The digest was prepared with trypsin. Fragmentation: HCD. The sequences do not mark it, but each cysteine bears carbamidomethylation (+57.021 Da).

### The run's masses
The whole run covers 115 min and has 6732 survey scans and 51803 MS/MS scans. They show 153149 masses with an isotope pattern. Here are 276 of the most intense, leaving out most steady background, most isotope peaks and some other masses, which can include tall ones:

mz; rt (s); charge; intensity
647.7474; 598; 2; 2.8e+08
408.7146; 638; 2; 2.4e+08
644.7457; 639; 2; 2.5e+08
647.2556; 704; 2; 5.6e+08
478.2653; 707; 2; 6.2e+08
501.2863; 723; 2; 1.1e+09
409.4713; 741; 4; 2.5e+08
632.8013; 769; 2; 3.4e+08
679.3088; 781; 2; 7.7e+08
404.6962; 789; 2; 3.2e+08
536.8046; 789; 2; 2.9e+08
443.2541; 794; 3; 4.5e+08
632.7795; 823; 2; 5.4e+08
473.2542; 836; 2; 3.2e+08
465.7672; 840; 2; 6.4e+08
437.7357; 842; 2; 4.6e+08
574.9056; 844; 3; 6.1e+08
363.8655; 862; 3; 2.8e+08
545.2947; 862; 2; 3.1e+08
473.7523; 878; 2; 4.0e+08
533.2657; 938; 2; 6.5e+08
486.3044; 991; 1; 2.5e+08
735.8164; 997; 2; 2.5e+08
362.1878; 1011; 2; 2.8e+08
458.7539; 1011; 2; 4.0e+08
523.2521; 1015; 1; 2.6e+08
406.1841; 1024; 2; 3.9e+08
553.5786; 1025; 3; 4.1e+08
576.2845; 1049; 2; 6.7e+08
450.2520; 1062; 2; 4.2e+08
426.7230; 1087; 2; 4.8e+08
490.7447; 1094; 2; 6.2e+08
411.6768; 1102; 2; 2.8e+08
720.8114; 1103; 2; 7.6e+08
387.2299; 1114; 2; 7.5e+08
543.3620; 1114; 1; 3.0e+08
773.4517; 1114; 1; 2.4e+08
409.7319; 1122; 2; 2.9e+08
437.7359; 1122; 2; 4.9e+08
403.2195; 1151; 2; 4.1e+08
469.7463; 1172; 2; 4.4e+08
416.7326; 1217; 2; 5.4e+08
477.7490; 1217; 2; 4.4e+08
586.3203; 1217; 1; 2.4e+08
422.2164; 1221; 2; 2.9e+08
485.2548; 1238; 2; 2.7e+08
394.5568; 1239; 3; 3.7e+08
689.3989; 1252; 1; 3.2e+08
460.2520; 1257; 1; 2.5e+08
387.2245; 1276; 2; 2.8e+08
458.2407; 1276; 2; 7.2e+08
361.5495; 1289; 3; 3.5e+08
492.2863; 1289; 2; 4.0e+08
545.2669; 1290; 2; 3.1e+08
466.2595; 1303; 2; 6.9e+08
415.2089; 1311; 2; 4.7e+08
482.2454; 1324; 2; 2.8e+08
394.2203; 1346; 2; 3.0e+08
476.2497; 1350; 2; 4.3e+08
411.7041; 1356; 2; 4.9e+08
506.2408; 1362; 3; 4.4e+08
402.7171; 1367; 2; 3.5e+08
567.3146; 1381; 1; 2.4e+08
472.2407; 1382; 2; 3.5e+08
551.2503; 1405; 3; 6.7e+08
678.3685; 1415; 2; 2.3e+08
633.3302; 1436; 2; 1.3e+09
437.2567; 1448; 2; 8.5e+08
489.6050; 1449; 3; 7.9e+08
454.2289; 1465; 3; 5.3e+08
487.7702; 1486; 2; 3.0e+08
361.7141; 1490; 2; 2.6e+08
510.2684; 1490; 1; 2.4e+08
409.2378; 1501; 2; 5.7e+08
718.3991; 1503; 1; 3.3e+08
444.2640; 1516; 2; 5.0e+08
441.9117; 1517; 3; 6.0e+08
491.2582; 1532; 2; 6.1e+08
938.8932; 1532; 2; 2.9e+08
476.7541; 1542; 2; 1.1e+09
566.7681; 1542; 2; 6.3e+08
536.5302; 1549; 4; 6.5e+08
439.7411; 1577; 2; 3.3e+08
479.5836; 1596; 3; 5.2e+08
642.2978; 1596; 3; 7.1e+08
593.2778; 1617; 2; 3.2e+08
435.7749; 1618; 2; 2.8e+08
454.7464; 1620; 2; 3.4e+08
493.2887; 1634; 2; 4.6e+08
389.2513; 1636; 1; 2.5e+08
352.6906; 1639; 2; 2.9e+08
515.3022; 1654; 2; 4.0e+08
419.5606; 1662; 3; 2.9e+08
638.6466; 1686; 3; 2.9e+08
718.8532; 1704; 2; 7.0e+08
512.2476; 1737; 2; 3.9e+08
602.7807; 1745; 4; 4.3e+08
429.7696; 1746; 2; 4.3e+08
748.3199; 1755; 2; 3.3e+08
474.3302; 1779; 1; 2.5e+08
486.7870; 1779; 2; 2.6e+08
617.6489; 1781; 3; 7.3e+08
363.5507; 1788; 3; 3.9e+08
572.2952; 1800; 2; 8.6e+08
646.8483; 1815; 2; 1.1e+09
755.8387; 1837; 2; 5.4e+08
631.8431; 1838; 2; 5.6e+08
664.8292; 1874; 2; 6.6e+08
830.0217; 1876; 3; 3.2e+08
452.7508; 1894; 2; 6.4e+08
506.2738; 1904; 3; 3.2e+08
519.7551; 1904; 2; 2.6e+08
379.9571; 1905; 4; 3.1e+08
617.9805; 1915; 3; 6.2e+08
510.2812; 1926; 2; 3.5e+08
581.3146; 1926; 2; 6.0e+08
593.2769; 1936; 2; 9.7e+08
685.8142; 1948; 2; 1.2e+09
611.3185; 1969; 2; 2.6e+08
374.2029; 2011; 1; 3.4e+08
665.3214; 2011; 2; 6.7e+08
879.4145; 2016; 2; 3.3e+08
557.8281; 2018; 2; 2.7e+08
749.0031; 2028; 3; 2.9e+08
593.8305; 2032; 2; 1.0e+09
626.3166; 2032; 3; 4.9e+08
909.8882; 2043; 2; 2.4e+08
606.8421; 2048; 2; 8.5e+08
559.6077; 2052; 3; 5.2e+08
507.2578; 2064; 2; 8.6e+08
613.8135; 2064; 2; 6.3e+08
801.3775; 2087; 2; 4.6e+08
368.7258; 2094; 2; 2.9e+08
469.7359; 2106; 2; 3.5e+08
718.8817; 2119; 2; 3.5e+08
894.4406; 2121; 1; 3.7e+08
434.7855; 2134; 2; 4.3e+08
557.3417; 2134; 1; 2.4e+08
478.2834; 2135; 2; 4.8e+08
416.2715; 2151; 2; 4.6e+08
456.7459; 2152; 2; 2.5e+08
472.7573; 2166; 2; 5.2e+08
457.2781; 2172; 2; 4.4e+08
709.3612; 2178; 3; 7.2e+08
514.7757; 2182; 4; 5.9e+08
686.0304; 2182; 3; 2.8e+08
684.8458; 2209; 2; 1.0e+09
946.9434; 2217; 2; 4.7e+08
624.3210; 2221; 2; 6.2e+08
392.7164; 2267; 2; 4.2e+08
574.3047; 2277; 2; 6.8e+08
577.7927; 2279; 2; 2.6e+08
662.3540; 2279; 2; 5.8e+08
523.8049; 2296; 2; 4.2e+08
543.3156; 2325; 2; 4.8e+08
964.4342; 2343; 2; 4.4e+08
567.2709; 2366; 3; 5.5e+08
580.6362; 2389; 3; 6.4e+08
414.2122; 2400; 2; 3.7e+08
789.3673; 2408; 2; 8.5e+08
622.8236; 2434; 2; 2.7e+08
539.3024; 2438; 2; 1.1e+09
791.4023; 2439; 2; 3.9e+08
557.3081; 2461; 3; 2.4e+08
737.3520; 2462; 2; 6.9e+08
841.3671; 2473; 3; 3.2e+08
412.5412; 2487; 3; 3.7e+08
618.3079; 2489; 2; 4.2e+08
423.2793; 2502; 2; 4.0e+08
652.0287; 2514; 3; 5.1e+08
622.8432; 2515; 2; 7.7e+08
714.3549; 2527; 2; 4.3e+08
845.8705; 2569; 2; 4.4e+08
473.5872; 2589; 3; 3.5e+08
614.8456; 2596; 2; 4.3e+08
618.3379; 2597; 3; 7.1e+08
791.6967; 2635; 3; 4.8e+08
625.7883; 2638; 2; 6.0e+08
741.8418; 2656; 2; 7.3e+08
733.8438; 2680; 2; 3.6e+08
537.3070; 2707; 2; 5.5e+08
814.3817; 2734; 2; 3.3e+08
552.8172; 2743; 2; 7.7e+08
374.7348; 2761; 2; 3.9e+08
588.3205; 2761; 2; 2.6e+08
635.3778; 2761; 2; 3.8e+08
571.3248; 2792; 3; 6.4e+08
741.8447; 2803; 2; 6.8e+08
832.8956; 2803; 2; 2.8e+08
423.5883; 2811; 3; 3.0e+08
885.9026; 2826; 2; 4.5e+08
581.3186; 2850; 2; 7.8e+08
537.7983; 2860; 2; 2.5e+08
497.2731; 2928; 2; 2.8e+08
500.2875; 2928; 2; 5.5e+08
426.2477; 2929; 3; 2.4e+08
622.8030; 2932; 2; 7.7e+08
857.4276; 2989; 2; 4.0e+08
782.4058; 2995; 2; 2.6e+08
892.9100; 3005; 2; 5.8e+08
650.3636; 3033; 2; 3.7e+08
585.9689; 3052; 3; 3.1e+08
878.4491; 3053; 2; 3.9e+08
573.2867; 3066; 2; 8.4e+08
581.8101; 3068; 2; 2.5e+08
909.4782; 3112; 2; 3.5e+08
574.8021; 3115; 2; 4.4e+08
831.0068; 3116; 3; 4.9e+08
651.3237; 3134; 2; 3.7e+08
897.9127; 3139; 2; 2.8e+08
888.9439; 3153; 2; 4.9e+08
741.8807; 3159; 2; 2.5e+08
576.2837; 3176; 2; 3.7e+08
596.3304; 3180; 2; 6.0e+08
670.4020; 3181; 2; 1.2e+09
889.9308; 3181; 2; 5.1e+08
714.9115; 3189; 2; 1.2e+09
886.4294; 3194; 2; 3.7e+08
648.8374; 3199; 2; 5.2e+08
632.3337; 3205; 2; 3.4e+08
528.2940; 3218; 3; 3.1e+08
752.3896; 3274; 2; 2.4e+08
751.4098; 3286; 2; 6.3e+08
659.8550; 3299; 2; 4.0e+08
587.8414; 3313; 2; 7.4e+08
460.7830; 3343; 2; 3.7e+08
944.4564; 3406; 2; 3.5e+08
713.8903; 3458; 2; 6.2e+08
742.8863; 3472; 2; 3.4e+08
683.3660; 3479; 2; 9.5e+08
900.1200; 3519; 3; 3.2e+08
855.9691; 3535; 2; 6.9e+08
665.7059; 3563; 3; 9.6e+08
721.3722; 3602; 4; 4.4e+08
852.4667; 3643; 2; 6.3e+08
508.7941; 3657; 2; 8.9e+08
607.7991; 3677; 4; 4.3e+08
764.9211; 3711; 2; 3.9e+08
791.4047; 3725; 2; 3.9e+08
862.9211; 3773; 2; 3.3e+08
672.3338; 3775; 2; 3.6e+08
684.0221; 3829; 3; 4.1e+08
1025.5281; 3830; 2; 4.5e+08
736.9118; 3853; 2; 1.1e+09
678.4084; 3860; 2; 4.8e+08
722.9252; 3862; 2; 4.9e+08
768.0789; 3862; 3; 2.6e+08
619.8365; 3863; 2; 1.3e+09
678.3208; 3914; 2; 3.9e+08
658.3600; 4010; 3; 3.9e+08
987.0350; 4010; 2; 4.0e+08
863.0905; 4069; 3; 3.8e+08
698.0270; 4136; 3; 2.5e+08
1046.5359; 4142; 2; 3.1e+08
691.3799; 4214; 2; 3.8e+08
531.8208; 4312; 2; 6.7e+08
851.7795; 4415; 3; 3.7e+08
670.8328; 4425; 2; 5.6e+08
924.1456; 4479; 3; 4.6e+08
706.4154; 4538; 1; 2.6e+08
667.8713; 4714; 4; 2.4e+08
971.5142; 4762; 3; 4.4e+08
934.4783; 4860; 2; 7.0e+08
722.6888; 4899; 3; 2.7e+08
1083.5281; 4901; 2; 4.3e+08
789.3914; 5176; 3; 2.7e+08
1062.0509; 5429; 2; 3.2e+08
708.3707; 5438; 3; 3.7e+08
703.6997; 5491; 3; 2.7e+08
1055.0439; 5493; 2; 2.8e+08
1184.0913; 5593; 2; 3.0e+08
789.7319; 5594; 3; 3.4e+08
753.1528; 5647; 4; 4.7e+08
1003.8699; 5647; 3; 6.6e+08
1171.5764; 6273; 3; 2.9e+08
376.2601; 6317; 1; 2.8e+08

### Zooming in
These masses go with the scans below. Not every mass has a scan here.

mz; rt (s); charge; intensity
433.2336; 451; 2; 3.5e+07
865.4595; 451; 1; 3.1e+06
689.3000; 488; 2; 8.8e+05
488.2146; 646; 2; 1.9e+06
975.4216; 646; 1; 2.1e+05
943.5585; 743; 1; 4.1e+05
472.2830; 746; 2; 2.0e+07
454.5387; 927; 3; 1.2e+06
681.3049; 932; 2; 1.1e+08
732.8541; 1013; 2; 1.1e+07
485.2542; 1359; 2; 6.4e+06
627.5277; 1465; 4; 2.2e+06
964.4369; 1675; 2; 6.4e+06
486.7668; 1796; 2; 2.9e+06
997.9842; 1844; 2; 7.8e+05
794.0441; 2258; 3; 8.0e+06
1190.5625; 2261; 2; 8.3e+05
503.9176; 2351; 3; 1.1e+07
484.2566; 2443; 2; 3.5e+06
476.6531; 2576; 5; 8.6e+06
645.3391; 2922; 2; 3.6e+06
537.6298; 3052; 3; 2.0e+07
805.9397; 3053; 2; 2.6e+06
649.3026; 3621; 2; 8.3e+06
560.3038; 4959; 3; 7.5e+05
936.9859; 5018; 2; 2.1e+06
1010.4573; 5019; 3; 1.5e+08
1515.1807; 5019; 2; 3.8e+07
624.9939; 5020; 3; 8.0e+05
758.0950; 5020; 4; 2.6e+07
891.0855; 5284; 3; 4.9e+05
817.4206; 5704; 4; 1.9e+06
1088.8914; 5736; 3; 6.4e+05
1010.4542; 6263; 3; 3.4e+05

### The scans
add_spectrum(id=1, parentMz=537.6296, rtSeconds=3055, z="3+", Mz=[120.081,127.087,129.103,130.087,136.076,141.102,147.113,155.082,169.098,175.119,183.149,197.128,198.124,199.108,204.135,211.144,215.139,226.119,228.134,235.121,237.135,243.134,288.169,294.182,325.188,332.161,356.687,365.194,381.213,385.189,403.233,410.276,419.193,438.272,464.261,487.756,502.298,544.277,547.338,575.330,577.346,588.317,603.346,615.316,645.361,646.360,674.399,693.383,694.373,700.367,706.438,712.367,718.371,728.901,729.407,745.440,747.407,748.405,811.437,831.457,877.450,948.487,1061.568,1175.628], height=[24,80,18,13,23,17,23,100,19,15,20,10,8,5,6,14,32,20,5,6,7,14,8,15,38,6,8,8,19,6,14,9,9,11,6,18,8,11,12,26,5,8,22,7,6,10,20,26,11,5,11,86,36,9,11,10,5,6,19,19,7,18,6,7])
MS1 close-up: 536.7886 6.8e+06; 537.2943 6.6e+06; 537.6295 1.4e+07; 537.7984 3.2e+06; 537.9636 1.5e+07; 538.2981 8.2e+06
Peak assignments: y1 at 147.113 | y2 at 294.182 | y3 at 381.213 | y4 at 544.277 | y5 at 615.316 | y6 at 712.367 | y6^2+ at 356.687 | y7 at 811.437 | y8 at 948.487 | y10 at 1175.628 | y10^2+ at 588.317 | y12^2+ at 693.383 | y13^2+ at 728.901 | b2 at 155.082 | b3 at 226.119 | y1-H2O at 129.103 | y1-NH3 at 130.087 | b7-NH3 at 646.360 | a2 at 127.087 | a3 at 198.124 | int PA-CO at 141.102 | int PA at 169.098 | int PL-CO at 183.149 | int VP at 197.128 | int PL at 211.144 | int LN at 228.134 | int HV at 237.135 | int PLN at 325.188 | int PAY at 332.161 | int NLH at 365.194 | int PAYS at 419.193 | int PLNL at 438.272 | int NLHV at 464.261 | int PLNLH at 575.330 | int PLNLHV at 674.399 | immonium F at 120.081 | immonium Y at 136.076 | y13^2+ isotope at 729.407
Best match: GPAPLNLHVPAYSFK
How sure: 0.99
Probably mixed in: ELIDTVLDR [z=2] - y1 at 175.119 | b2 at 243.134 | y3 at 403.233 | y4 at 502.298 | y5 at 603.346 | y6 at 718.371 | y7 at 831.457

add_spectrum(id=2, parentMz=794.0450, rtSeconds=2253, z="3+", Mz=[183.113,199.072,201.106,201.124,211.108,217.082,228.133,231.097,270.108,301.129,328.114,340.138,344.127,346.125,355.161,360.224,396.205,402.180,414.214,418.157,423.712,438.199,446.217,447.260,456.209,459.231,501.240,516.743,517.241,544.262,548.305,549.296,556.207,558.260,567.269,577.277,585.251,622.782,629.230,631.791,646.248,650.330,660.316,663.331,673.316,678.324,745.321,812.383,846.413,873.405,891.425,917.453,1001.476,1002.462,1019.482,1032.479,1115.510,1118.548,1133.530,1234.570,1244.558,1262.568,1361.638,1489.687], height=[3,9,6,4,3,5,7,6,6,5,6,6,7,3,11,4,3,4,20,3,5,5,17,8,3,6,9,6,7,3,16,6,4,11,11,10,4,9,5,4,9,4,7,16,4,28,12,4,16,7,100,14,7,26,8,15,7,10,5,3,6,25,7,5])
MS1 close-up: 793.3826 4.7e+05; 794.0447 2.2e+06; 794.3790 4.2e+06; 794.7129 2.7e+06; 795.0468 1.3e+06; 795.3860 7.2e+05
Peak assignments: y3 at 360.224 | y4 at 447.260 | y5 at 548.305 | y6 at 663.331 | y8 at 891.425 | y8^2+ at 446.217 | y9 at 1019.482 | y10 at 1118.548 | b3 at 414.214 | b4 at 577.277 | b5 at 678.324 | b7 at 846.413 | b7^2+ at 423.712 | b8 at 917.453 | b8^2+ at 459.231 | b9 at 1032.479 | b9^2+ at 516.743 | b10 at 1133.530 | b10^2+ at 567.269 | b11 at 1262.568 | b11^2+ at 631.791 | b12 at 1361.638 | b13 at 1489.687 | y9-H2O at 1001.476 | y9-NH3 at 1002.462 | y9-H2O^2+ at 501.240 | b3-H2O at 396.205 | b5-H2O at 660.316 | b10-H2O at 1115.510 | b10-H2O^2+ at 558.260 | b11-H2O at 1244.558 | b11-H2O^2+ at 622.782 | a5 at 650.330 | a11 at 1234.570 | int DT-H2O at 199.072 | int DT at 217.082 | int VQ at 228.133 | int TE at 231.097 | int HY at 301.129 | int DTE-H2O at 328.114 | int PMD at 344.127 | int DTE at 346.125 | int PAAD at 355.161 | int HYT at 402.180 | int DTSN at 418.157 | int PAADT at 456.209 | int PAADTE at 585.251 | int PMDTSN at 646.248 | b9^2+ isotope at 517.241
Best match: YLHYTPAADTEVQPMDTSNVK
How sure: 0.99

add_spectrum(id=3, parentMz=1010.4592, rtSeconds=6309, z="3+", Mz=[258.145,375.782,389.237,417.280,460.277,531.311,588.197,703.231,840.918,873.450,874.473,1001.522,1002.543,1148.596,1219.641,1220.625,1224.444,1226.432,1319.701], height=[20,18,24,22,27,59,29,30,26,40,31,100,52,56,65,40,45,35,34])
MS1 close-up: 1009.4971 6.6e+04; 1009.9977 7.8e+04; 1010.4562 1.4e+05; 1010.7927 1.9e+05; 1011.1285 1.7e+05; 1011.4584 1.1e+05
Peak assignments: y3 at 389.237 | y4 at 460.277 | y5 at 531.311 | y10 at 1001.522 | y11 at 1148.596 | y12 at 1219.641 | b11 at 1224.444 | y2-H2O at 258.145 | int PCNSED at 703.231
Best match: TAPCNSEDYADVDCLVAFGADNIAAIEK
How sure: 0.90

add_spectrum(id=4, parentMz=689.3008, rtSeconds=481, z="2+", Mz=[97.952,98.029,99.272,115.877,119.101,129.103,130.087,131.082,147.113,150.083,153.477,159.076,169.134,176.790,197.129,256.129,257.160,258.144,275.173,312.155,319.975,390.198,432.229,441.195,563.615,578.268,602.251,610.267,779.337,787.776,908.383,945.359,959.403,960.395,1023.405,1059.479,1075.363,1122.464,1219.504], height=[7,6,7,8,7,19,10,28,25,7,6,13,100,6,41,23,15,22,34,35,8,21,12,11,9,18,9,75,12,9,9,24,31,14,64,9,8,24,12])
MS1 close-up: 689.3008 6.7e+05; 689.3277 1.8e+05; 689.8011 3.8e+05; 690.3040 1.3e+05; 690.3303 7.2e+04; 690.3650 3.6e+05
Peak assignments: y1 at 147.113 | y2 at 275.173 | y3 at 390.198 | y6 at 779.337 | y7 at 908.383 | y8 at 1023.405 | y9 at 1122.464 | y10^2+ at 610.267 | b2 at 159.076 | b3 at 256.129 | y1-H2O at 129.103 | y1-NH3 at 130.087 | y2-H2O at 257.160 | y2-NH3 at 258.144 | y8-CH4SO at 959.403 | y10-CH4SO^2+ at 578.268 | a2 at 131.082 | int PV-CO at 169.134 | int PV at 197.129 | int PVD at 312.155 | int PVDE at 441.195
Best match: SAPVDEM[Oxidation]NQDQK
How sure: 0.99

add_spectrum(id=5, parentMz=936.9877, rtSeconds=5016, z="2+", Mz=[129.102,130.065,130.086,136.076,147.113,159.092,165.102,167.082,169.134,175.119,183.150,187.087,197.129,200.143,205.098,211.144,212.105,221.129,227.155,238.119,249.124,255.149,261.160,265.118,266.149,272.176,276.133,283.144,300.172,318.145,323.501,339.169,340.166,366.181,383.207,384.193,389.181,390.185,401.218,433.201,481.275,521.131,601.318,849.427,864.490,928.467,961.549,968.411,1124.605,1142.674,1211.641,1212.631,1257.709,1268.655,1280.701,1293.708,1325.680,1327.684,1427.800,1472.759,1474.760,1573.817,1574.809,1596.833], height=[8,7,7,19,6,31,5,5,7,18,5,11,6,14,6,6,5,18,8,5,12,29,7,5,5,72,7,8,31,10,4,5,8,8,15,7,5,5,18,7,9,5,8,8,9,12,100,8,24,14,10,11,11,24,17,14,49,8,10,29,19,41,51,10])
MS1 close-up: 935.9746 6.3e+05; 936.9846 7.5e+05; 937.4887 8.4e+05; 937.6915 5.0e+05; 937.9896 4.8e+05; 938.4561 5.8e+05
Peak assignments: y1 at 175.119 | y8 at 864.490 | y9 at 961.549 | y9^2+ at 481.275 | y10 at 1124.605 | y11 at 1211.641 | y12 at 1268.655 | y13 at 1325.680 | y14 at 1472.759 | y15 at 1573.817 | b2 at 300.172 | b3 at 401.218 | b3-H2O at 383.207 | a2 at 272.176 | p-NH3^2+ at 928.467 | int FG at 205.098 | int TF-CO at 221.129 | int TF at 249.124 | int LF at 261.160 | int YPG at 318.145 | immonium Y at 136.076 | immonium W at 159.092 | y15 isotope at 1574.809
Best match: WITFGGSYPGTLSALFR
How sure: 0.99

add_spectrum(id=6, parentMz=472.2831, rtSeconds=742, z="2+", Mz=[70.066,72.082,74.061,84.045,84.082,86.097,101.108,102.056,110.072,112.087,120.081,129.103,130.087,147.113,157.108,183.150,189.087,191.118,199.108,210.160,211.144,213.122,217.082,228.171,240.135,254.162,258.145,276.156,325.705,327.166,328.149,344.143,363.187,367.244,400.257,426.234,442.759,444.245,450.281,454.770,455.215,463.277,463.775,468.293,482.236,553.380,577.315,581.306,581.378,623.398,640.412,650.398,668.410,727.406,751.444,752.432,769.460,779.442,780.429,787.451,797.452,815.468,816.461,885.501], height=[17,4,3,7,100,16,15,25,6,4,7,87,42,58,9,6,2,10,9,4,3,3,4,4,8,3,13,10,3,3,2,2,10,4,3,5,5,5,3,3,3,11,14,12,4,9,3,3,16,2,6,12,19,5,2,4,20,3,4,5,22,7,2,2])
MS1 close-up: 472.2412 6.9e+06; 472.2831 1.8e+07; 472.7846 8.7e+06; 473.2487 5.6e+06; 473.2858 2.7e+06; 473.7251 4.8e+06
Peak assignments: y1 at 147.113 | y2 at 276.156 | y3 at 363.187 | y5 at 577.315 | y7 at 787.451 | b2 at 254.162 | b3 at 367.244 | b4 at 468.293 | b5 at 581.378 | b6 at 668.410 | b7 at 797.452 | y1-H2O at 129.103 | y1-NH3 at 130.087 | y2-H2O at 258.145 | b4-H2O at 450.281 | b6-H2O at 650.398 | b6-H2O^2+ at 325.705 | b7-H2O at 779.442 | b7-NH3 at 780.429 | a5 at 553.380 | a6 at 640.412 | a7 at 769.460 | p-H2O^2+ at 463.277 | p-NH3^2+ at 463.775 | int PL-CO at 183.150 | int SE-CO at 189.087 | int PL at 211.144 | int SE at 217.082 | immonium P at 70.066 | immonium T at 74.061 | immonium E-H2O at 84.045 | immonium K-NH3 at 84.082 | immonium L/I at 86.097 | immonium K at 101.108 | immonium E at 102.056 | immonium R-NH3 at 112.087
Best match: RPLTLSEK
How sure: 0.99

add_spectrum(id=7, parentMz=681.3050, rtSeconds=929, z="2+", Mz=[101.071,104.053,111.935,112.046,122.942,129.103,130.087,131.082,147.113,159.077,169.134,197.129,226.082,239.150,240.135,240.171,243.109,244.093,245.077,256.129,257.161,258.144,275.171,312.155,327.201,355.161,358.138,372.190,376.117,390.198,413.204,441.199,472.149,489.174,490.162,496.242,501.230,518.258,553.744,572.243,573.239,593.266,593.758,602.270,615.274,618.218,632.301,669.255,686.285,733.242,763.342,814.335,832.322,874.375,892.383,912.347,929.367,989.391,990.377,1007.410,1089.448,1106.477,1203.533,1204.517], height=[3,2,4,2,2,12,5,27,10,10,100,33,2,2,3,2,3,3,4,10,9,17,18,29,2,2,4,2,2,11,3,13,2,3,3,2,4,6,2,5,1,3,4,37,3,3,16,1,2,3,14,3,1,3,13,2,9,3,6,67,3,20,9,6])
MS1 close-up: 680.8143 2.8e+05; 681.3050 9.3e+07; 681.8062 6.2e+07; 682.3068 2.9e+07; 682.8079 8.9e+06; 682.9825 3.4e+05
Against scan 4, this peptide measures about 15.99 Da lighter. The peaks in common include scan 4's b2, b3, y1, y2 and y3. Shifted by that mass, divided by the ion's charge: that scan's y6 to 763.342, y7 to 892.383, y8 to 1007.410, y9 to 1106.477, y10^2+ to 602.270.
Peak assignments: y1 at 147.113 | y2 at 275.171 | y3 at 390.198 | y4 at 518.258 | y5 at 632.301 | y6 at 763.342 | y7 at 892.383 | y8 at 1007.410 | y9 at 1106.477 | y9^2+ at 553.744 | y10 at 1203.533 | y10^2+ at 602.270 | b2 at 159.077 | b3 at 256.129 | y1-H2O at 129.103 | y1-NH3 at 130.087 | y2-H2O at 257.161 | y2-NH3 at 258.144 | y3-H2O at 372.190 | y4-NH3 at 501.230 | y5-NH3 at 615.274 | y7-H2O at 874.375 | y8-H2O at 989.391 | y8-NH3 at 990.377 | y9-NH3 at 1089.448 | y10-H2O^2+ at 593.266 | y10-NH3^2+ at 593.758 | a2 at 131.082 | int PV-CO at 169.134 | int PV at 197.129 | int NQ at 243.109 | int QD at 244.093 | int DE at 245.077 | int PVD at 312.155 | int NQD at 358.138 | int DEM at 376.117 | int PVDE at 441.199 | int MNQD at 489.174 | int DEMN at 490.162 | int PVDEM at 572.243 | int PVDEMN at 686.285 | immonium Q at 101.071 | immonium M at 104.053
Best match: SAPVDEMNQDQK
How sure: 0.99

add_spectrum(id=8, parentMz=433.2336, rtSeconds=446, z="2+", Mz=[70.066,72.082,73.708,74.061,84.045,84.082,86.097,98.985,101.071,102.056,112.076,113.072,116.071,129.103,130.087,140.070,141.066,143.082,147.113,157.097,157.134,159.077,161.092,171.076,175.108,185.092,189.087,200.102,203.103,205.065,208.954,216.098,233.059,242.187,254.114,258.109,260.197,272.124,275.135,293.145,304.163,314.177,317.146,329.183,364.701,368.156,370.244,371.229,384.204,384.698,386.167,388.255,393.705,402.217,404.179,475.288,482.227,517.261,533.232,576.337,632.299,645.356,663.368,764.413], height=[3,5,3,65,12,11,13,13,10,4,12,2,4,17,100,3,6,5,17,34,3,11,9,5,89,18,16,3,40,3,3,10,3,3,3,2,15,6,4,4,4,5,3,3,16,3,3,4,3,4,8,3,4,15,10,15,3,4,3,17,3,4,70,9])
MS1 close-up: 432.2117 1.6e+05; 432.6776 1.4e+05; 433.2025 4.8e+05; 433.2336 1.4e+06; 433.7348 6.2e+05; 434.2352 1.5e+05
Peak assignments: y1 at 147.113 | y2 at 260.197 | y3 at 388.255 | y4 at 475.288 | y5 at 576.337 | y6 at 663.368 | y7 at 764.413 | b2 at 203.103 | y1-H2O at 129.103 | y1-NH3 at 130.087 | y2-H2O at 242.187 | y3-H2O at 370.244 | y3-NH3 at 371.229 | y6-H2O at 645.356 | b2-H2O at 185.092 | b3-H2O at 272.124 | a1 at 74.061 | a2 at 175.108 | int TS-CO at 161.092 | int TS-H2O at 171.076 | int TS at 189.087 | int SQ at 216.098 | int TSQ at 317.146 | int SQL at 329.183 | int STSQ at 404.179 | immonium Q-NH3 at 84.045 | immonium K-NH3 at 84.082 | immonium L/I at 86.097 | immonium Q at 101.071
Best match: TTSTSQLK
How sure: 0.90

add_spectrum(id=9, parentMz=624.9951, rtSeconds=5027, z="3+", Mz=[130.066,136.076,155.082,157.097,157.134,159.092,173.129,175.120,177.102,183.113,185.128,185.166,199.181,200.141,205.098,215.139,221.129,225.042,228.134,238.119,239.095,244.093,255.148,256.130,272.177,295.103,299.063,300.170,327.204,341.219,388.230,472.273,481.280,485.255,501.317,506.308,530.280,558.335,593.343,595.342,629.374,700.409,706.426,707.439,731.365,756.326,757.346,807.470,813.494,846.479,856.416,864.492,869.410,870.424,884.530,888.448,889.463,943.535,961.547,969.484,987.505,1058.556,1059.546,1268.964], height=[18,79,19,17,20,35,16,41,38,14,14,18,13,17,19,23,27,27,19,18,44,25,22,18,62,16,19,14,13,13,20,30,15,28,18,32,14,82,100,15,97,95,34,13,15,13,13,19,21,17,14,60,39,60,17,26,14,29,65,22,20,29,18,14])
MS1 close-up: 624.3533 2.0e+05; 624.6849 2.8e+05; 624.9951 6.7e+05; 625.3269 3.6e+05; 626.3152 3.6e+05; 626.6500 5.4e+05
Same neutral mass as scan 5, in a different charge state and at about the same time. Recurring here: scan 5's b2, y1, y8, y9 and y9^2+.
Peak assignments: y1 at 175.120 | y4 at 506.308 | y5 at 593.343 | y6 at 706.426 | y7 at 807.470 | y8 at 864.492 | y9 at 961.547 | y9^2+ at 481.280 | b2 at 300.170 | y8-H2O at 846.479 | y9-H2O at 943.535 | y9-H2O^2+ at 472.273 | b4-H2O at 530.280 | b7-H2O at 731.365 | a2 at 272.177 | int PGT-H2O at 238.119 | int PGT at 256.130 | immonium Y at 136.076 | immonium W at 159.092
Best match: WITFGGSYPGTLSALFR
How sure: 0.99
Probably mixed in: IPSFGIDGTVALAAGLNVR [z=3] - y3 at 388.230 | y4 at 501.317 | y5 at 558.335 | y6 at 629.374 | y7 at 700.409 | y8 at 813.494 | y9 at 884.530 | b9 at 888.448 | b11 at 1058.556

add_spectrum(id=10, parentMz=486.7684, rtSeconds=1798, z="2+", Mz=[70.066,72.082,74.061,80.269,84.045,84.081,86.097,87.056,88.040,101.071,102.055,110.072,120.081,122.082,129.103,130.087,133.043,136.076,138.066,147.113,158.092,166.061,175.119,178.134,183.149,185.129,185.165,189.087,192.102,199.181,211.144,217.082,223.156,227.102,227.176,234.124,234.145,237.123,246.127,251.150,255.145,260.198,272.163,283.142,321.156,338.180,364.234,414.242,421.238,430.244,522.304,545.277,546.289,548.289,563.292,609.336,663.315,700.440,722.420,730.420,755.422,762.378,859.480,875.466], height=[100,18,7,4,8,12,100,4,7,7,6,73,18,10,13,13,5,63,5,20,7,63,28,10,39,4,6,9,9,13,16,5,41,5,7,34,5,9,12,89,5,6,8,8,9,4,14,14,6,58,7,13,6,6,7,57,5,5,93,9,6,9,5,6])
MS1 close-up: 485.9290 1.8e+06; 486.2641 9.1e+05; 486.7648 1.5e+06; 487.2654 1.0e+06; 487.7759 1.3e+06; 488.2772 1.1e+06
Peak assignments: y1 at 147.113 | y4 at 548.289 | y5 at 663.315 | y6 at 762.378 | y7 at 875.466 | b2 at 211.144 | y1-H2O at 129.103 | y1-NH3 at 130.087 | a2 at 183.149 | immonium P at 70.066 | immonium V at 72.082 | immonium Q-NH3 at 84.045 | immonium K-NH3 at 84.081 | immonium L/I at 86.097 | immonium D at 88.040 | immonium Q at 101.071 | immonium C(cam) at 133.043
Best match: PLVDLCQK
How sure: 0.70

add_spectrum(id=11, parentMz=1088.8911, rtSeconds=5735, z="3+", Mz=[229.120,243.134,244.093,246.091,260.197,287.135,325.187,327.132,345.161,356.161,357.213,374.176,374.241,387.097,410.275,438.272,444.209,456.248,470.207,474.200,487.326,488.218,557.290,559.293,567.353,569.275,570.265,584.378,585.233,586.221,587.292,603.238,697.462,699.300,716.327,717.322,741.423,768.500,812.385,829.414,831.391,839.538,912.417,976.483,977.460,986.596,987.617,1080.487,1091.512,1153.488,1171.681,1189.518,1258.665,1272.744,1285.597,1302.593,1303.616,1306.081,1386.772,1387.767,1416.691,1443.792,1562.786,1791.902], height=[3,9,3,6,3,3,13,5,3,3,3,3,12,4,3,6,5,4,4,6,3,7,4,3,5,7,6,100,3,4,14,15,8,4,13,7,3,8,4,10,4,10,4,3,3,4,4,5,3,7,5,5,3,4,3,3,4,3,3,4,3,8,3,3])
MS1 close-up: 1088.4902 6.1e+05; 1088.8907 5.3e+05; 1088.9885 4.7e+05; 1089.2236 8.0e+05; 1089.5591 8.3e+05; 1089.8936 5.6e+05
Peak assignments: y2 at 260.197 | y3 at 374.241 | y4 at 487.326 | y5 at 584.378 | y6 at 697.462 | y7 at 768.500 | y8 at 839.538 | y9 at 986.596 | y11 at 1171.681 | y12 at 1272.744 | y14 at 1386.772 | y15 at 1443.792 | b2 at 243.134 | b3 at 374.176 | b4 at 488.218 | b5 at 587.292 | b10 at 1189.518 | b11 at 1302.593 | b13 at 1562.786 | y3-NH3 at 357.213 | y5-NH3 at 567.353 | b3-H2O at 356.161 | b4-H2O at 470.207 | b5-H2O at 569.275 | b5-NH3 at 570.265 | b11-NH3 at 1285.597 | a5 at 559.293 | int MN at 246.091 | int TGQ at 287.135 | int PLN at 325.187 | int PDN at 327.132 | int MNV at 345.161 | int IPLN at 438.272 | int PDNF at 474.200 | int PDNFE at 603.238 | int PDNFEI at 716.327 | y14 isotope at 1387.767
Best match: ELMNVPDNFEILFMQGGGTGQFAAIPLNLK
How sure: 0.99

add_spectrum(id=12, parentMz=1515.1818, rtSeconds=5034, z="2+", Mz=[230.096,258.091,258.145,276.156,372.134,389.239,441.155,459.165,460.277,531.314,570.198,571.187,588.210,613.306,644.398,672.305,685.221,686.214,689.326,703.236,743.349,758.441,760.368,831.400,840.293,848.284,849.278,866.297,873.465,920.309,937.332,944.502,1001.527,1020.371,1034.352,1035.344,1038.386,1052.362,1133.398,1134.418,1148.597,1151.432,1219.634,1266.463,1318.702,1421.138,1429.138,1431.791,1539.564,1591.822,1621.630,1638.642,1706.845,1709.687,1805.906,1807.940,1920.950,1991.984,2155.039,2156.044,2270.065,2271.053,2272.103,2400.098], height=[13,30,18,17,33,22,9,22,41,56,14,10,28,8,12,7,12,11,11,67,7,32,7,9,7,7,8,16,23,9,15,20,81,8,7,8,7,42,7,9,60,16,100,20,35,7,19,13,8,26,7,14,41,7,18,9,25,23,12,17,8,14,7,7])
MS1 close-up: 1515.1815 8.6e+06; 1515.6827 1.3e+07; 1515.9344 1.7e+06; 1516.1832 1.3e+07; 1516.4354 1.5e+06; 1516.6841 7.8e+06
The same neutral mass as scan 3, at another charge, but 21 min earlier. Shared peaks include that scan's y3, y4, y5, y10, y11 and y12.
Peak assignments: y2 at 276.156 | y3 at 389.239 | y4 at 460.277 | y5 at 531.314 | y6 at 644.398 | y7 at 758.441 | y8 at 873.465 | y9 at 944.502 | y10 at 1001.527 | y11 at 1148.597 | y12 at 1219.634 | y13 at 1318.702 | y14 at 1431.791 | y15 at 1591.822 | y16 at 1706.845 | y17 at 1805.906 | y18 at 1920.950 | y19 at 1991.984 | y20 at 2155.039 | y21 at 2270.065 | y26^2+ at 1429.138 | b9 at 1038.386 | y2-H2O at 258.145 | b9-H2O at 1020.371 | int PC-CO at 230.096 | int PC at 258.091 | int PCN at 372.134 | int PCNS at 459.165 | int PCNSE at 588.210 | int PCNSED at 703.236 | y20 isotope at 2156.044 | y21 isotope at 2271.053
Best match: TAPCNSEDYADVDCLVAFGADNIAAIEK
How sure: 0.99

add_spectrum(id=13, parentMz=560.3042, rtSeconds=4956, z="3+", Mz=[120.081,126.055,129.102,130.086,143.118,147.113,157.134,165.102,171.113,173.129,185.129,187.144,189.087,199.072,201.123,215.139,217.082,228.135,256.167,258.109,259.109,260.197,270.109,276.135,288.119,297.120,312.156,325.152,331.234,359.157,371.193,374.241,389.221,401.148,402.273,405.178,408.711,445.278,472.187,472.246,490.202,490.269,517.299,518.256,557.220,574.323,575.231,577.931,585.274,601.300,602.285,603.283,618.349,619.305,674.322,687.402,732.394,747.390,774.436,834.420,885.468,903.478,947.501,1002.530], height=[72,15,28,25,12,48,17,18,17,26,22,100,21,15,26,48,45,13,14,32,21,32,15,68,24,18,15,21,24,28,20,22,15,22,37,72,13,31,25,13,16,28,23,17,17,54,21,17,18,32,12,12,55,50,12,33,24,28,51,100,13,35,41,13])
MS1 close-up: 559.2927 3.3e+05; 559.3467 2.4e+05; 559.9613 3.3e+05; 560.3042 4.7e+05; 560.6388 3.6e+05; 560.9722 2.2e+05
Peak assignments: y1 at 147.113 | y2 at 260.197 | y3 at 331.234 | y4 at 402.273 | y5 at 517.299 | y6 at 618.349 | y7 at 747.390 | y8 at 834.420 | y9 at 947.501 | b2 at 215.139 | b4 at 490.269 | b5 at 619.305 | b6 at 732.394 | y1-H2O at 129.102 | y1-NH3 at 130.086 | y8-H2O^2+ at 408.711 | b5-H2O at 601.300 | b5-NH3 at 602.285 | a2 at 187.144 | int AI-CO at 157.134 | int IS-CO at 173.129 | int AI at 185.129 | int IS at 201.123 | int AAI at 256.167 | int QE at 258.109 | int FQ at 276.135 | int TDAA at 359.157 | int QEI at 371.193 | int IFQ at 389.221 | int FQE at 405.178 | immonium F at 120.081
Best match: TIFQEIISETDAAIK
How sure: 0.99
Probably mixed in: ESAMALAVESLEANLK [z=3] - b2 at 217.082 | b3 at 288.119 | y3 at 374.241 | y4 at 445.278 | y5 at 574.323 | b6 at 603.283 | b7 at 674.322 | y6 at 687.402 | y7 at 774.436 | y8 at 903.478

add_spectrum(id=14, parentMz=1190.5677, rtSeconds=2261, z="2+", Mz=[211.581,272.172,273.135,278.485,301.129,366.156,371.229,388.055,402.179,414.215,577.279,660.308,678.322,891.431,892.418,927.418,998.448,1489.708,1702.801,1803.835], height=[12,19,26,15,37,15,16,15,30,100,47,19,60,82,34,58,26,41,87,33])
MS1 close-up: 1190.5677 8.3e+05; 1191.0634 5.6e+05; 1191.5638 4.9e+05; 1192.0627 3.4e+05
Same neutral mass as scan 2, in a different charge state and at about the same time. Shared peaks include that scan's b3, b4, b5, b13 and y8.
Peak assignments: y8 at 891.431 | y16 at 1702.801 | y17 at 1803.835 | b3 at 414.215 | b4 at 577.279 | b5 at 678.322 | b13 at 1489.708 | b5-H2O at 660.308 | int HY-CO at 273.135 | int HY at 301.129 | int HYT at 402.179
Best match: YLHYTPAADTEVQPMDTSNVK
How sure: 0.60

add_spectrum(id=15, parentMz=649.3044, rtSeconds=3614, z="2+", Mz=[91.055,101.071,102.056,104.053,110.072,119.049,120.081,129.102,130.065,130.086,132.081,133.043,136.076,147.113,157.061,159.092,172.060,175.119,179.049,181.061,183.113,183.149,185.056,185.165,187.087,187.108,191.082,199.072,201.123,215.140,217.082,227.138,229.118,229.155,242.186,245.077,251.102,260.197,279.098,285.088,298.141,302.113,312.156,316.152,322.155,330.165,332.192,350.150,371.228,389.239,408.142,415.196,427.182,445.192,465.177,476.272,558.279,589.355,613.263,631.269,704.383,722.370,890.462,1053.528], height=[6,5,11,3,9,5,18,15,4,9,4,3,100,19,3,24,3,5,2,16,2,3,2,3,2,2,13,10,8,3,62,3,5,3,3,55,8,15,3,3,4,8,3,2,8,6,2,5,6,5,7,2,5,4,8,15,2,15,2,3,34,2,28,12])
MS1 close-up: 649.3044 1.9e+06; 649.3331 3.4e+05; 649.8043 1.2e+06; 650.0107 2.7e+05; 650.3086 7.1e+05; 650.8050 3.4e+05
Peak assignments: y1 at 147.113 | y2 at 260.197 | y3 at 389.239 | y4 at 476.272 | y5 at 589.355 | y6 at 704.383 | y7 at 890.462 | y8 at 1053.528 | b2 at 245.077 | b3 at 408.142 | y1-H2O at 129.102 | y1-NH3 at 130.086 | y2-H2O at 242.186 | y3-H2O at 371.228 | a2 at 217.082 | int LS-H2O at 183.113 | int LS at 201.123 | int DL at 229.118 | int DLS-H2O at 298.141 | int WD at 302.113 | int LSE-H2O at 312.156 | int DLS at 316.152 | int YW-CO at 322.155 | int LSE at 330.165 | int YW at 350.150 | int WDL at 415.196 | int DLSE at 445.192 | int YWD at 465.177 | immonium E at 102.056 | immonium Y at 136.076 | immonium W at 159.092
Best match: DEYWDLSELK
How sure: 0.99

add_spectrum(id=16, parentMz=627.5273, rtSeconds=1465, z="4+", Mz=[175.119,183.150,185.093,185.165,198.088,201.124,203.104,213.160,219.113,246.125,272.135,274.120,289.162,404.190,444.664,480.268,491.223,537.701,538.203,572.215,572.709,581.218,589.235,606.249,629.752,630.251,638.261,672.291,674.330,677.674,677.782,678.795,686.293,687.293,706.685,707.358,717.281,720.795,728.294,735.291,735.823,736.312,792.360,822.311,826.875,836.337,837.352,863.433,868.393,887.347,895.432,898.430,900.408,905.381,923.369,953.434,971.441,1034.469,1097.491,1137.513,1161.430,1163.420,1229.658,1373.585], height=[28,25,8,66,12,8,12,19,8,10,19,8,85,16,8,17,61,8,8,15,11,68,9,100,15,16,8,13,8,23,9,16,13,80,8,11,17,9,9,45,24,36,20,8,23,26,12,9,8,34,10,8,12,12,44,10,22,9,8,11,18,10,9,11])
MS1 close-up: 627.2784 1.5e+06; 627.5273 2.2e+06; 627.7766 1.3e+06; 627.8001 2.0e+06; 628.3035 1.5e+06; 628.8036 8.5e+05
Peak assignments: y1 at 175.119 | y2 at 289.162 | y3 at 404.190 | y4 at 491.223 | y5 at 606.249 | y6 at 735.291 | y7 at 836.337 | y8 at 923.369 | y18^3+ at 736.312 | b2 at 213.160 | b8 at 1034.469 | b11 at 1373.585 | b11^2+ at 687.293 | b12^2+ at 735.823 | b13^2+ at 792.360 | y2-NH3 at 272.135 | y6-H2O at 717.281 | y13-NH3^2+ at 728.294 | b14-H2O^2+ at 826.875 | a2 at 185.165 | int IS at 201.124 | int SW-CO at 246.125 | int SW at 274.120
Best match: VISWCNHHHSDPISTEDSDNR with an M+1 precursor
How sure: 0.99

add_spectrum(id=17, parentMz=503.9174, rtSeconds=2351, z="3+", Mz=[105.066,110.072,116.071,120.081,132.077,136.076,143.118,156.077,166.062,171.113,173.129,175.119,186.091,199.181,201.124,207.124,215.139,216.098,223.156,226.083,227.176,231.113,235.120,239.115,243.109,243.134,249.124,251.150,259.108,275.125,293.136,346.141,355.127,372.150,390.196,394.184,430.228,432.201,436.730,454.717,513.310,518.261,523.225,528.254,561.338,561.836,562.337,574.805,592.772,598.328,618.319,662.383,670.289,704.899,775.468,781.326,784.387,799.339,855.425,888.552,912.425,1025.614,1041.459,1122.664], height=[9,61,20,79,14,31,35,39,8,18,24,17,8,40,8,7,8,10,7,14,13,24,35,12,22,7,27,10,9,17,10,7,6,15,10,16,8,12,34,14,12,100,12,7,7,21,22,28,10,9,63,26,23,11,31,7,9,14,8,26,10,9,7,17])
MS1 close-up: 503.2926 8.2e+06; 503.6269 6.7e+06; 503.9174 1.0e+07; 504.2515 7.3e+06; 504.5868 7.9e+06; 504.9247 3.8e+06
Peak assignments: y1 at 156.077 | y2 at 293.136 | y3 at 394.184 | y4 at 523.225 | y5 at 670.289 | y6 at 799.339 | y7 at 912.425 | y8 at 1041.459 | b2 at 227.176 | b5 at 598.328 | y2-H2O at 275.125 | y6-H2O at 781.326 | a2 at 199.181 | int NQE at 372.150 | immonium H at 110.072 | immonium F at 120.081
Best match: LLNQELEFETHH
How sure: 0.99

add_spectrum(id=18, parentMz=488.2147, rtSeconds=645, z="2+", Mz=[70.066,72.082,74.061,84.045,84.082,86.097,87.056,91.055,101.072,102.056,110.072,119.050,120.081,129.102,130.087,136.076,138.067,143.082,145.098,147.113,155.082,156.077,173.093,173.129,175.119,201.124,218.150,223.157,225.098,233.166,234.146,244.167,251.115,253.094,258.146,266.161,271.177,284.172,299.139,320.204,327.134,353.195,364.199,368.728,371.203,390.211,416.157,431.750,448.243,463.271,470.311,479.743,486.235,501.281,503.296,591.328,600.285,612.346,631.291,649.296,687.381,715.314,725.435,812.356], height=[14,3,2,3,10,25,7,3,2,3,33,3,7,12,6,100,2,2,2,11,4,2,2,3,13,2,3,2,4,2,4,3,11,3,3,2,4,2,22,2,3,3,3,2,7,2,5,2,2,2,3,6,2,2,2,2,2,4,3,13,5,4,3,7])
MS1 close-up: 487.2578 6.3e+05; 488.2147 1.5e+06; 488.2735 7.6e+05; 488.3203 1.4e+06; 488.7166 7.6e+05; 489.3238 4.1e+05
Peak assignments: y1 at 147.113 | y2 at 234.146 | y3 at 371.203 | y4 at 486.235 | y5 at 649.296 | y6 at 812.356 | b2 at 327.134 | y1-H2O at 129.102 | y1-NH3 at 130.087 | y3-H2O at 353.195 | y5-H2O at 631.291 | a2 at 299.139 | int HS at 225.098 | int DH at 253.094 | int YDH at 416.157 | immonium K-NH3 at 84.082 | immonium H at 110.072 | immonium Y at 136.076
Best match: YYYDHSK
How sure: 0.99

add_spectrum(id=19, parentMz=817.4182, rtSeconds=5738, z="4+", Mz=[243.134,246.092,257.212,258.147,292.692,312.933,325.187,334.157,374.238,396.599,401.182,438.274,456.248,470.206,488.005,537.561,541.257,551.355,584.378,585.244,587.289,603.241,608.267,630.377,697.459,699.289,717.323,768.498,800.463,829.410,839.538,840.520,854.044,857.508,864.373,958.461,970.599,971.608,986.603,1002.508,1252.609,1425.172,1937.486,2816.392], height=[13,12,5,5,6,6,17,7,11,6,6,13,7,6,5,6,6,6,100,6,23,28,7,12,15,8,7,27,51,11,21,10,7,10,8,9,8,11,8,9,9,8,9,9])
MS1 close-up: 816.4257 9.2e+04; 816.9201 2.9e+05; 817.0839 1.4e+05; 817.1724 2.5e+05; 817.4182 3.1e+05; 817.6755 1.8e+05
Peak assignments: y3 at 374.238 | y5 at 584.378 | y5^2+ at 292.692 | y6 at 697.459 | y7 at 768.498 | y8 at 839.538 | y9 at 986.603 | b2 at 243.134 | b5 at 587.289 | b4-H2O at 470.206 | int PLN at 325.187 | int IPLN at 438.274 | int PDNFE at 603.241
Best match: ELMNVPDNFEILFMQGGGTGQFAAIPLNLK with an M+2 precursor
How sure: 0.75
Lower-ranked matches: ELMNVPDN[Deamidated]FEILFMQGGGTGQFAAIPLNLK with an M+1 precursor, probability 0.10
The extra dalton could be deamidation or an isotope peak.

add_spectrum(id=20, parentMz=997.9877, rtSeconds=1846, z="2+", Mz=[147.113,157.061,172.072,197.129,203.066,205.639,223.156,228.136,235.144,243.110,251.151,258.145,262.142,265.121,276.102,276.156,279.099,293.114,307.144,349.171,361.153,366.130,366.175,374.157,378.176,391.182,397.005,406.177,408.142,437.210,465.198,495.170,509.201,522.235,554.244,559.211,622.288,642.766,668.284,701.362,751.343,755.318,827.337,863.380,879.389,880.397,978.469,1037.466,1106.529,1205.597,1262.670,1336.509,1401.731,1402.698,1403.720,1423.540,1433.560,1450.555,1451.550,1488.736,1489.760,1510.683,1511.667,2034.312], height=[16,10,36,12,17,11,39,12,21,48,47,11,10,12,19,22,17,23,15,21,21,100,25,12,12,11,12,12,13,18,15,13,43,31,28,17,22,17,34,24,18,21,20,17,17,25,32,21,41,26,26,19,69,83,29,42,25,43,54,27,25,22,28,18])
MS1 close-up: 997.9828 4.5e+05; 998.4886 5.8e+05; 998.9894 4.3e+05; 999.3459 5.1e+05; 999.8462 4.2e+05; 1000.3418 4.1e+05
Peak assignments: y1 at 147.113 | y2 at 307.144 | y4 at 522.235 | y6 at 751.343 | y8 at 978.469 | y9 at 1106.529 | y10 at 1205.597 | y12 at 1401.731 | y12^2+ at 701.362 | b2 at 172.072 | b3 at 243.110 | b4 at 406.177 | a4 at 378.176
Best match: GNAYTSPVVQVQTQSQCK
How sure: 0.99

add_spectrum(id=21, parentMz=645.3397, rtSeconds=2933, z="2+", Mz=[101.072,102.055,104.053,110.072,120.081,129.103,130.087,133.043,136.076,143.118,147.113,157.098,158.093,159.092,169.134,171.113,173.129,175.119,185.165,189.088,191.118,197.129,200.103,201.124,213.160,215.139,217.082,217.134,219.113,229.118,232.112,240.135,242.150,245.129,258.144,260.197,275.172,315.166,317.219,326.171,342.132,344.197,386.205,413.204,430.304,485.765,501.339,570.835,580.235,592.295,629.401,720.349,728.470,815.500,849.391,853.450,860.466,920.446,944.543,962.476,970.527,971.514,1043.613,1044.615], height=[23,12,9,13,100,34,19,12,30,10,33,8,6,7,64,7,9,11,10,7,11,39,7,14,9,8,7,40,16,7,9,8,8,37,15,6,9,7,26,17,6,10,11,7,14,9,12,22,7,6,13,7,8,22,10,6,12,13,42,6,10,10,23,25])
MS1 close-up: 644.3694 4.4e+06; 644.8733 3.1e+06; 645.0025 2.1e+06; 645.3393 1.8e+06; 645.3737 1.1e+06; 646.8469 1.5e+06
Peak assignments: y1 at 147.113 | y2 at 275.172 | y5 at 629.401 | y8 at 970.527 | y8^2+ at 485.765 | b2 at 219.113 | y1-H2O at 129.103 | y1-NH3 at 130.087 | y2-NH3 at 258.144 | y3-NH3 at 386.205 | a2 at 191.118 | int PED at 342.132 | immonium Q at 101.072 | immonium E at 102.055 | immonium F at 120.081
Best match: FATPEDILQQK
How sure: 0.75
Probably mixed in: FPVESVQAIGLK [z=2] - b2 at 245.129 | y2 at 260.197 | y3 at 317.219 | b3 at 344.197 | y4 at 430.304 | y5 at 501.339 | y7 at 728.470 | y8 at 815.500 | y9 at 944.543 | y10 at 1043.613

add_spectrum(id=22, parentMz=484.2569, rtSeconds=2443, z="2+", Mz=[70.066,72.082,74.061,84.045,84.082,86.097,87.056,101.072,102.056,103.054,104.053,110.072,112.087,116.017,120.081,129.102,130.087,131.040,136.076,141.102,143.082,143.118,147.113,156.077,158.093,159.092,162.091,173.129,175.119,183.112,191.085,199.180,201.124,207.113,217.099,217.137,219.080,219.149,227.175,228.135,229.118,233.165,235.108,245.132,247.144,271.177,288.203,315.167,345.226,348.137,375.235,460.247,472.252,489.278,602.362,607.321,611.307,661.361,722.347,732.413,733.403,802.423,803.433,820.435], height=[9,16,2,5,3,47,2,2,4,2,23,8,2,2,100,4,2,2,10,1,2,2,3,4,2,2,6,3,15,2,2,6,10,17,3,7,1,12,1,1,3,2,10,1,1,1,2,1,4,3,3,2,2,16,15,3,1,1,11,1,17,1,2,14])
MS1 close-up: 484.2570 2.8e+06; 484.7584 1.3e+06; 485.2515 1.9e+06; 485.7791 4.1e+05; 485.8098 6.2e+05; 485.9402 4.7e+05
Peak assignments: y1 at 175.119 | y2 at 288.203 | y3 at 375.235 | y4 at 489.278 | y5 at 602.362 | y6 at 733.403 | y7 at 820.435 | b2 at 235.108 | y1-NH3 at 158.093 | y2-NH3 at 271.177 | y4-NH3 at 472.252 | y7-H2O at 802.423 | b2-H2O at 217.099 | b3-H2O at 348.137 | a2 at 207.113 | int SL-CO at 173.129 | int SL-H2O at 183.112 | int SM-CO at 191.085 | int SL at 201.124 | int MI-CO at 217.137 | int SM at 219.080 | int IN at 228.135 | int MI at 245.132 | int INS at 315.167 | immonium L/I at 86.097 | immonium N at 87.056 | immonium M at 104.053 | immonium R-NH3 at 112.087 | immonium F at 120.081
Best match: FSMINSLR
How sure: 0.99

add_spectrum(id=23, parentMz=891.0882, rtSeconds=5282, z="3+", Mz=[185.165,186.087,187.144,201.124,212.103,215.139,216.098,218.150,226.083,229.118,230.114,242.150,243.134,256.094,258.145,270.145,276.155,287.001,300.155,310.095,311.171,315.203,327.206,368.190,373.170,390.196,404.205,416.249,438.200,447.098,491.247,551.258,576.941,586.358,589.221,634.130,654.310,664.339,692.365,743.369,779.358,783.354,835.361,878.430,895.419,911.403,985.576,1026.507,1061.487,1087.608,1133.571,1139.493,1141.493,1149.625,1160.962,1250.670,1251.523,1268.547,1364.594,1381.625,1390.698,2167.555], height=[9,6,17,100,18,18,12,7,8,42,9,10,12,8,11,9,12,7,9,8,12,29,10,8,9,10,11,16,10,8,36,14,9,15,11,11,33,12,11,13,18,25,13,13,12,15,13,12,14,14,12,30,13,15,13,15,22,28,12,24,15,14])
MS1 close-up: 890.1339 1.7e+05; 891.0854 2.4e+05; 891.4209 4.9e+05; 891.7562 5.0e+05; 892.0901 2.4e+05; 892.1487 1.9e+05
Peak assignments: y2 at 276.155 | y3 at 390.196 | y4 at 491.247 | y5 at 654.310 | y6 at 783.354 | y7 at 911.403 | y9 at 1139.493 | y10 at 1268.547 | y11 at 1381.625 | b2 at 229.118 | b8 at 835.361 | y2-H2O at 258.145 | y3-NH3 at 373.170 | y10-NH3 at 1251.523 | y11-NH3 at 1364.594 | a2 at 201.124 | int TL-CO at 187.144 | int QT-H2O at 212.103 | int TL at 215.139 | int TN at 216.098 | int QT at 230.114 | int LQ at 242.150 | int LE at 243.134 | int LEG at 300.155
Best match: DLEGSFDALQTLLENNQEYTNEK
How sure: 0.99

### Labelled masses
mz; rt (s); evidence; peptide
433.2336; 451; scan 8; TTSTSQLK
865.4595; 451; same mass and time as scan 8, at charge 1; TTSTSQLK
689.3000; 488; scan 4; SAPVDEM[Oxidation]NQDQK
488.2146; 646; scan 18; YYYDHSK
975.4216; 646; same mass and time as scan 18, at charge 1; YYYDHSK
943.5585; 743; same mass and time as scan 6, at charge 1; RPLTLSEK
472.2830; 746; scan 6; RPLTLSEK
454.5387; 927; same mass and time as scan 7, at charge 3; SAPVDEMNQDQK
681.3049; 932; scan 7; SAPVDEMNQDQK
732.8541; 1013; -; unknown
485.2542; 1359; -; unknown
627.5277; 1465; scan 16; VISWCNHHHSDPISTEDSDNR with an M+1 precursor
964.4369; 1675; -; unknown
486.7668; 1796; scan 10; PLVDLCQK (uncertain)
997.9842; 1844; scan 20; GNAYTSPVVQVQTQSQCK
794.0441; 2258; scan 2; YLHYTPAADTEVQPMDTSNVK
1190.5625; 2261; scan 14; YLHYTPAADTEVQPMDTSNVK (uncertain)
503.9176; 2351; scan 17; LLNQELEFETHH
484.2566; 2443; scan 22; FSMINSLR
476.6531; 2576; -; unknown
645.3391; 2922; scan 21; FATPEDILQQK (uncertain)
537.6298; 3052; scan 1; GPAPLNLHVPAYSFK
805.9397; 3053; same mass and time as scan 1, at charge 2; GPAPLNLHVPAYSFK
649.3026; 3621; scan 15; DEYWDLSELK
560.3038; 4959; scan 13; TIFQEIISETDAAIK
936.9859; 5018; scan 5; WITFGGSYPGTLSALFR
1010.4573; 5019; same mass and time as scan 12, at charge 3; TAPCNSEDYADVDCLVAFGADNIAAIEK
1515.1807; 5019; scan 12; TAPCNSEDYADVDCLVAFGADNIAAIEK
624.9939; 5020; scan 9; WITFGGSYPGTLSALFR
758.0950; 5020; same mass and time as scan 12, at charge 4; TAPCNSEDYADVDCLVAFGADNIAAIEK
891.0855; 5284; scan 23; DLEGSFDALQTLLENNQEYTNEK
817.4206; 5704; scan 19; ELMNVPDNFEILFMQGGGTGQFAAIPLNLK with an M+2 precursor (uncertain)
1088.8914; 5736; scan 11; ELMNVPDNFEILFMQGGGTGQFAAIPLNLK
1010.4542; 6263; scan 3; TAPCNSEDYADVDCLVAFGADNIAAIEK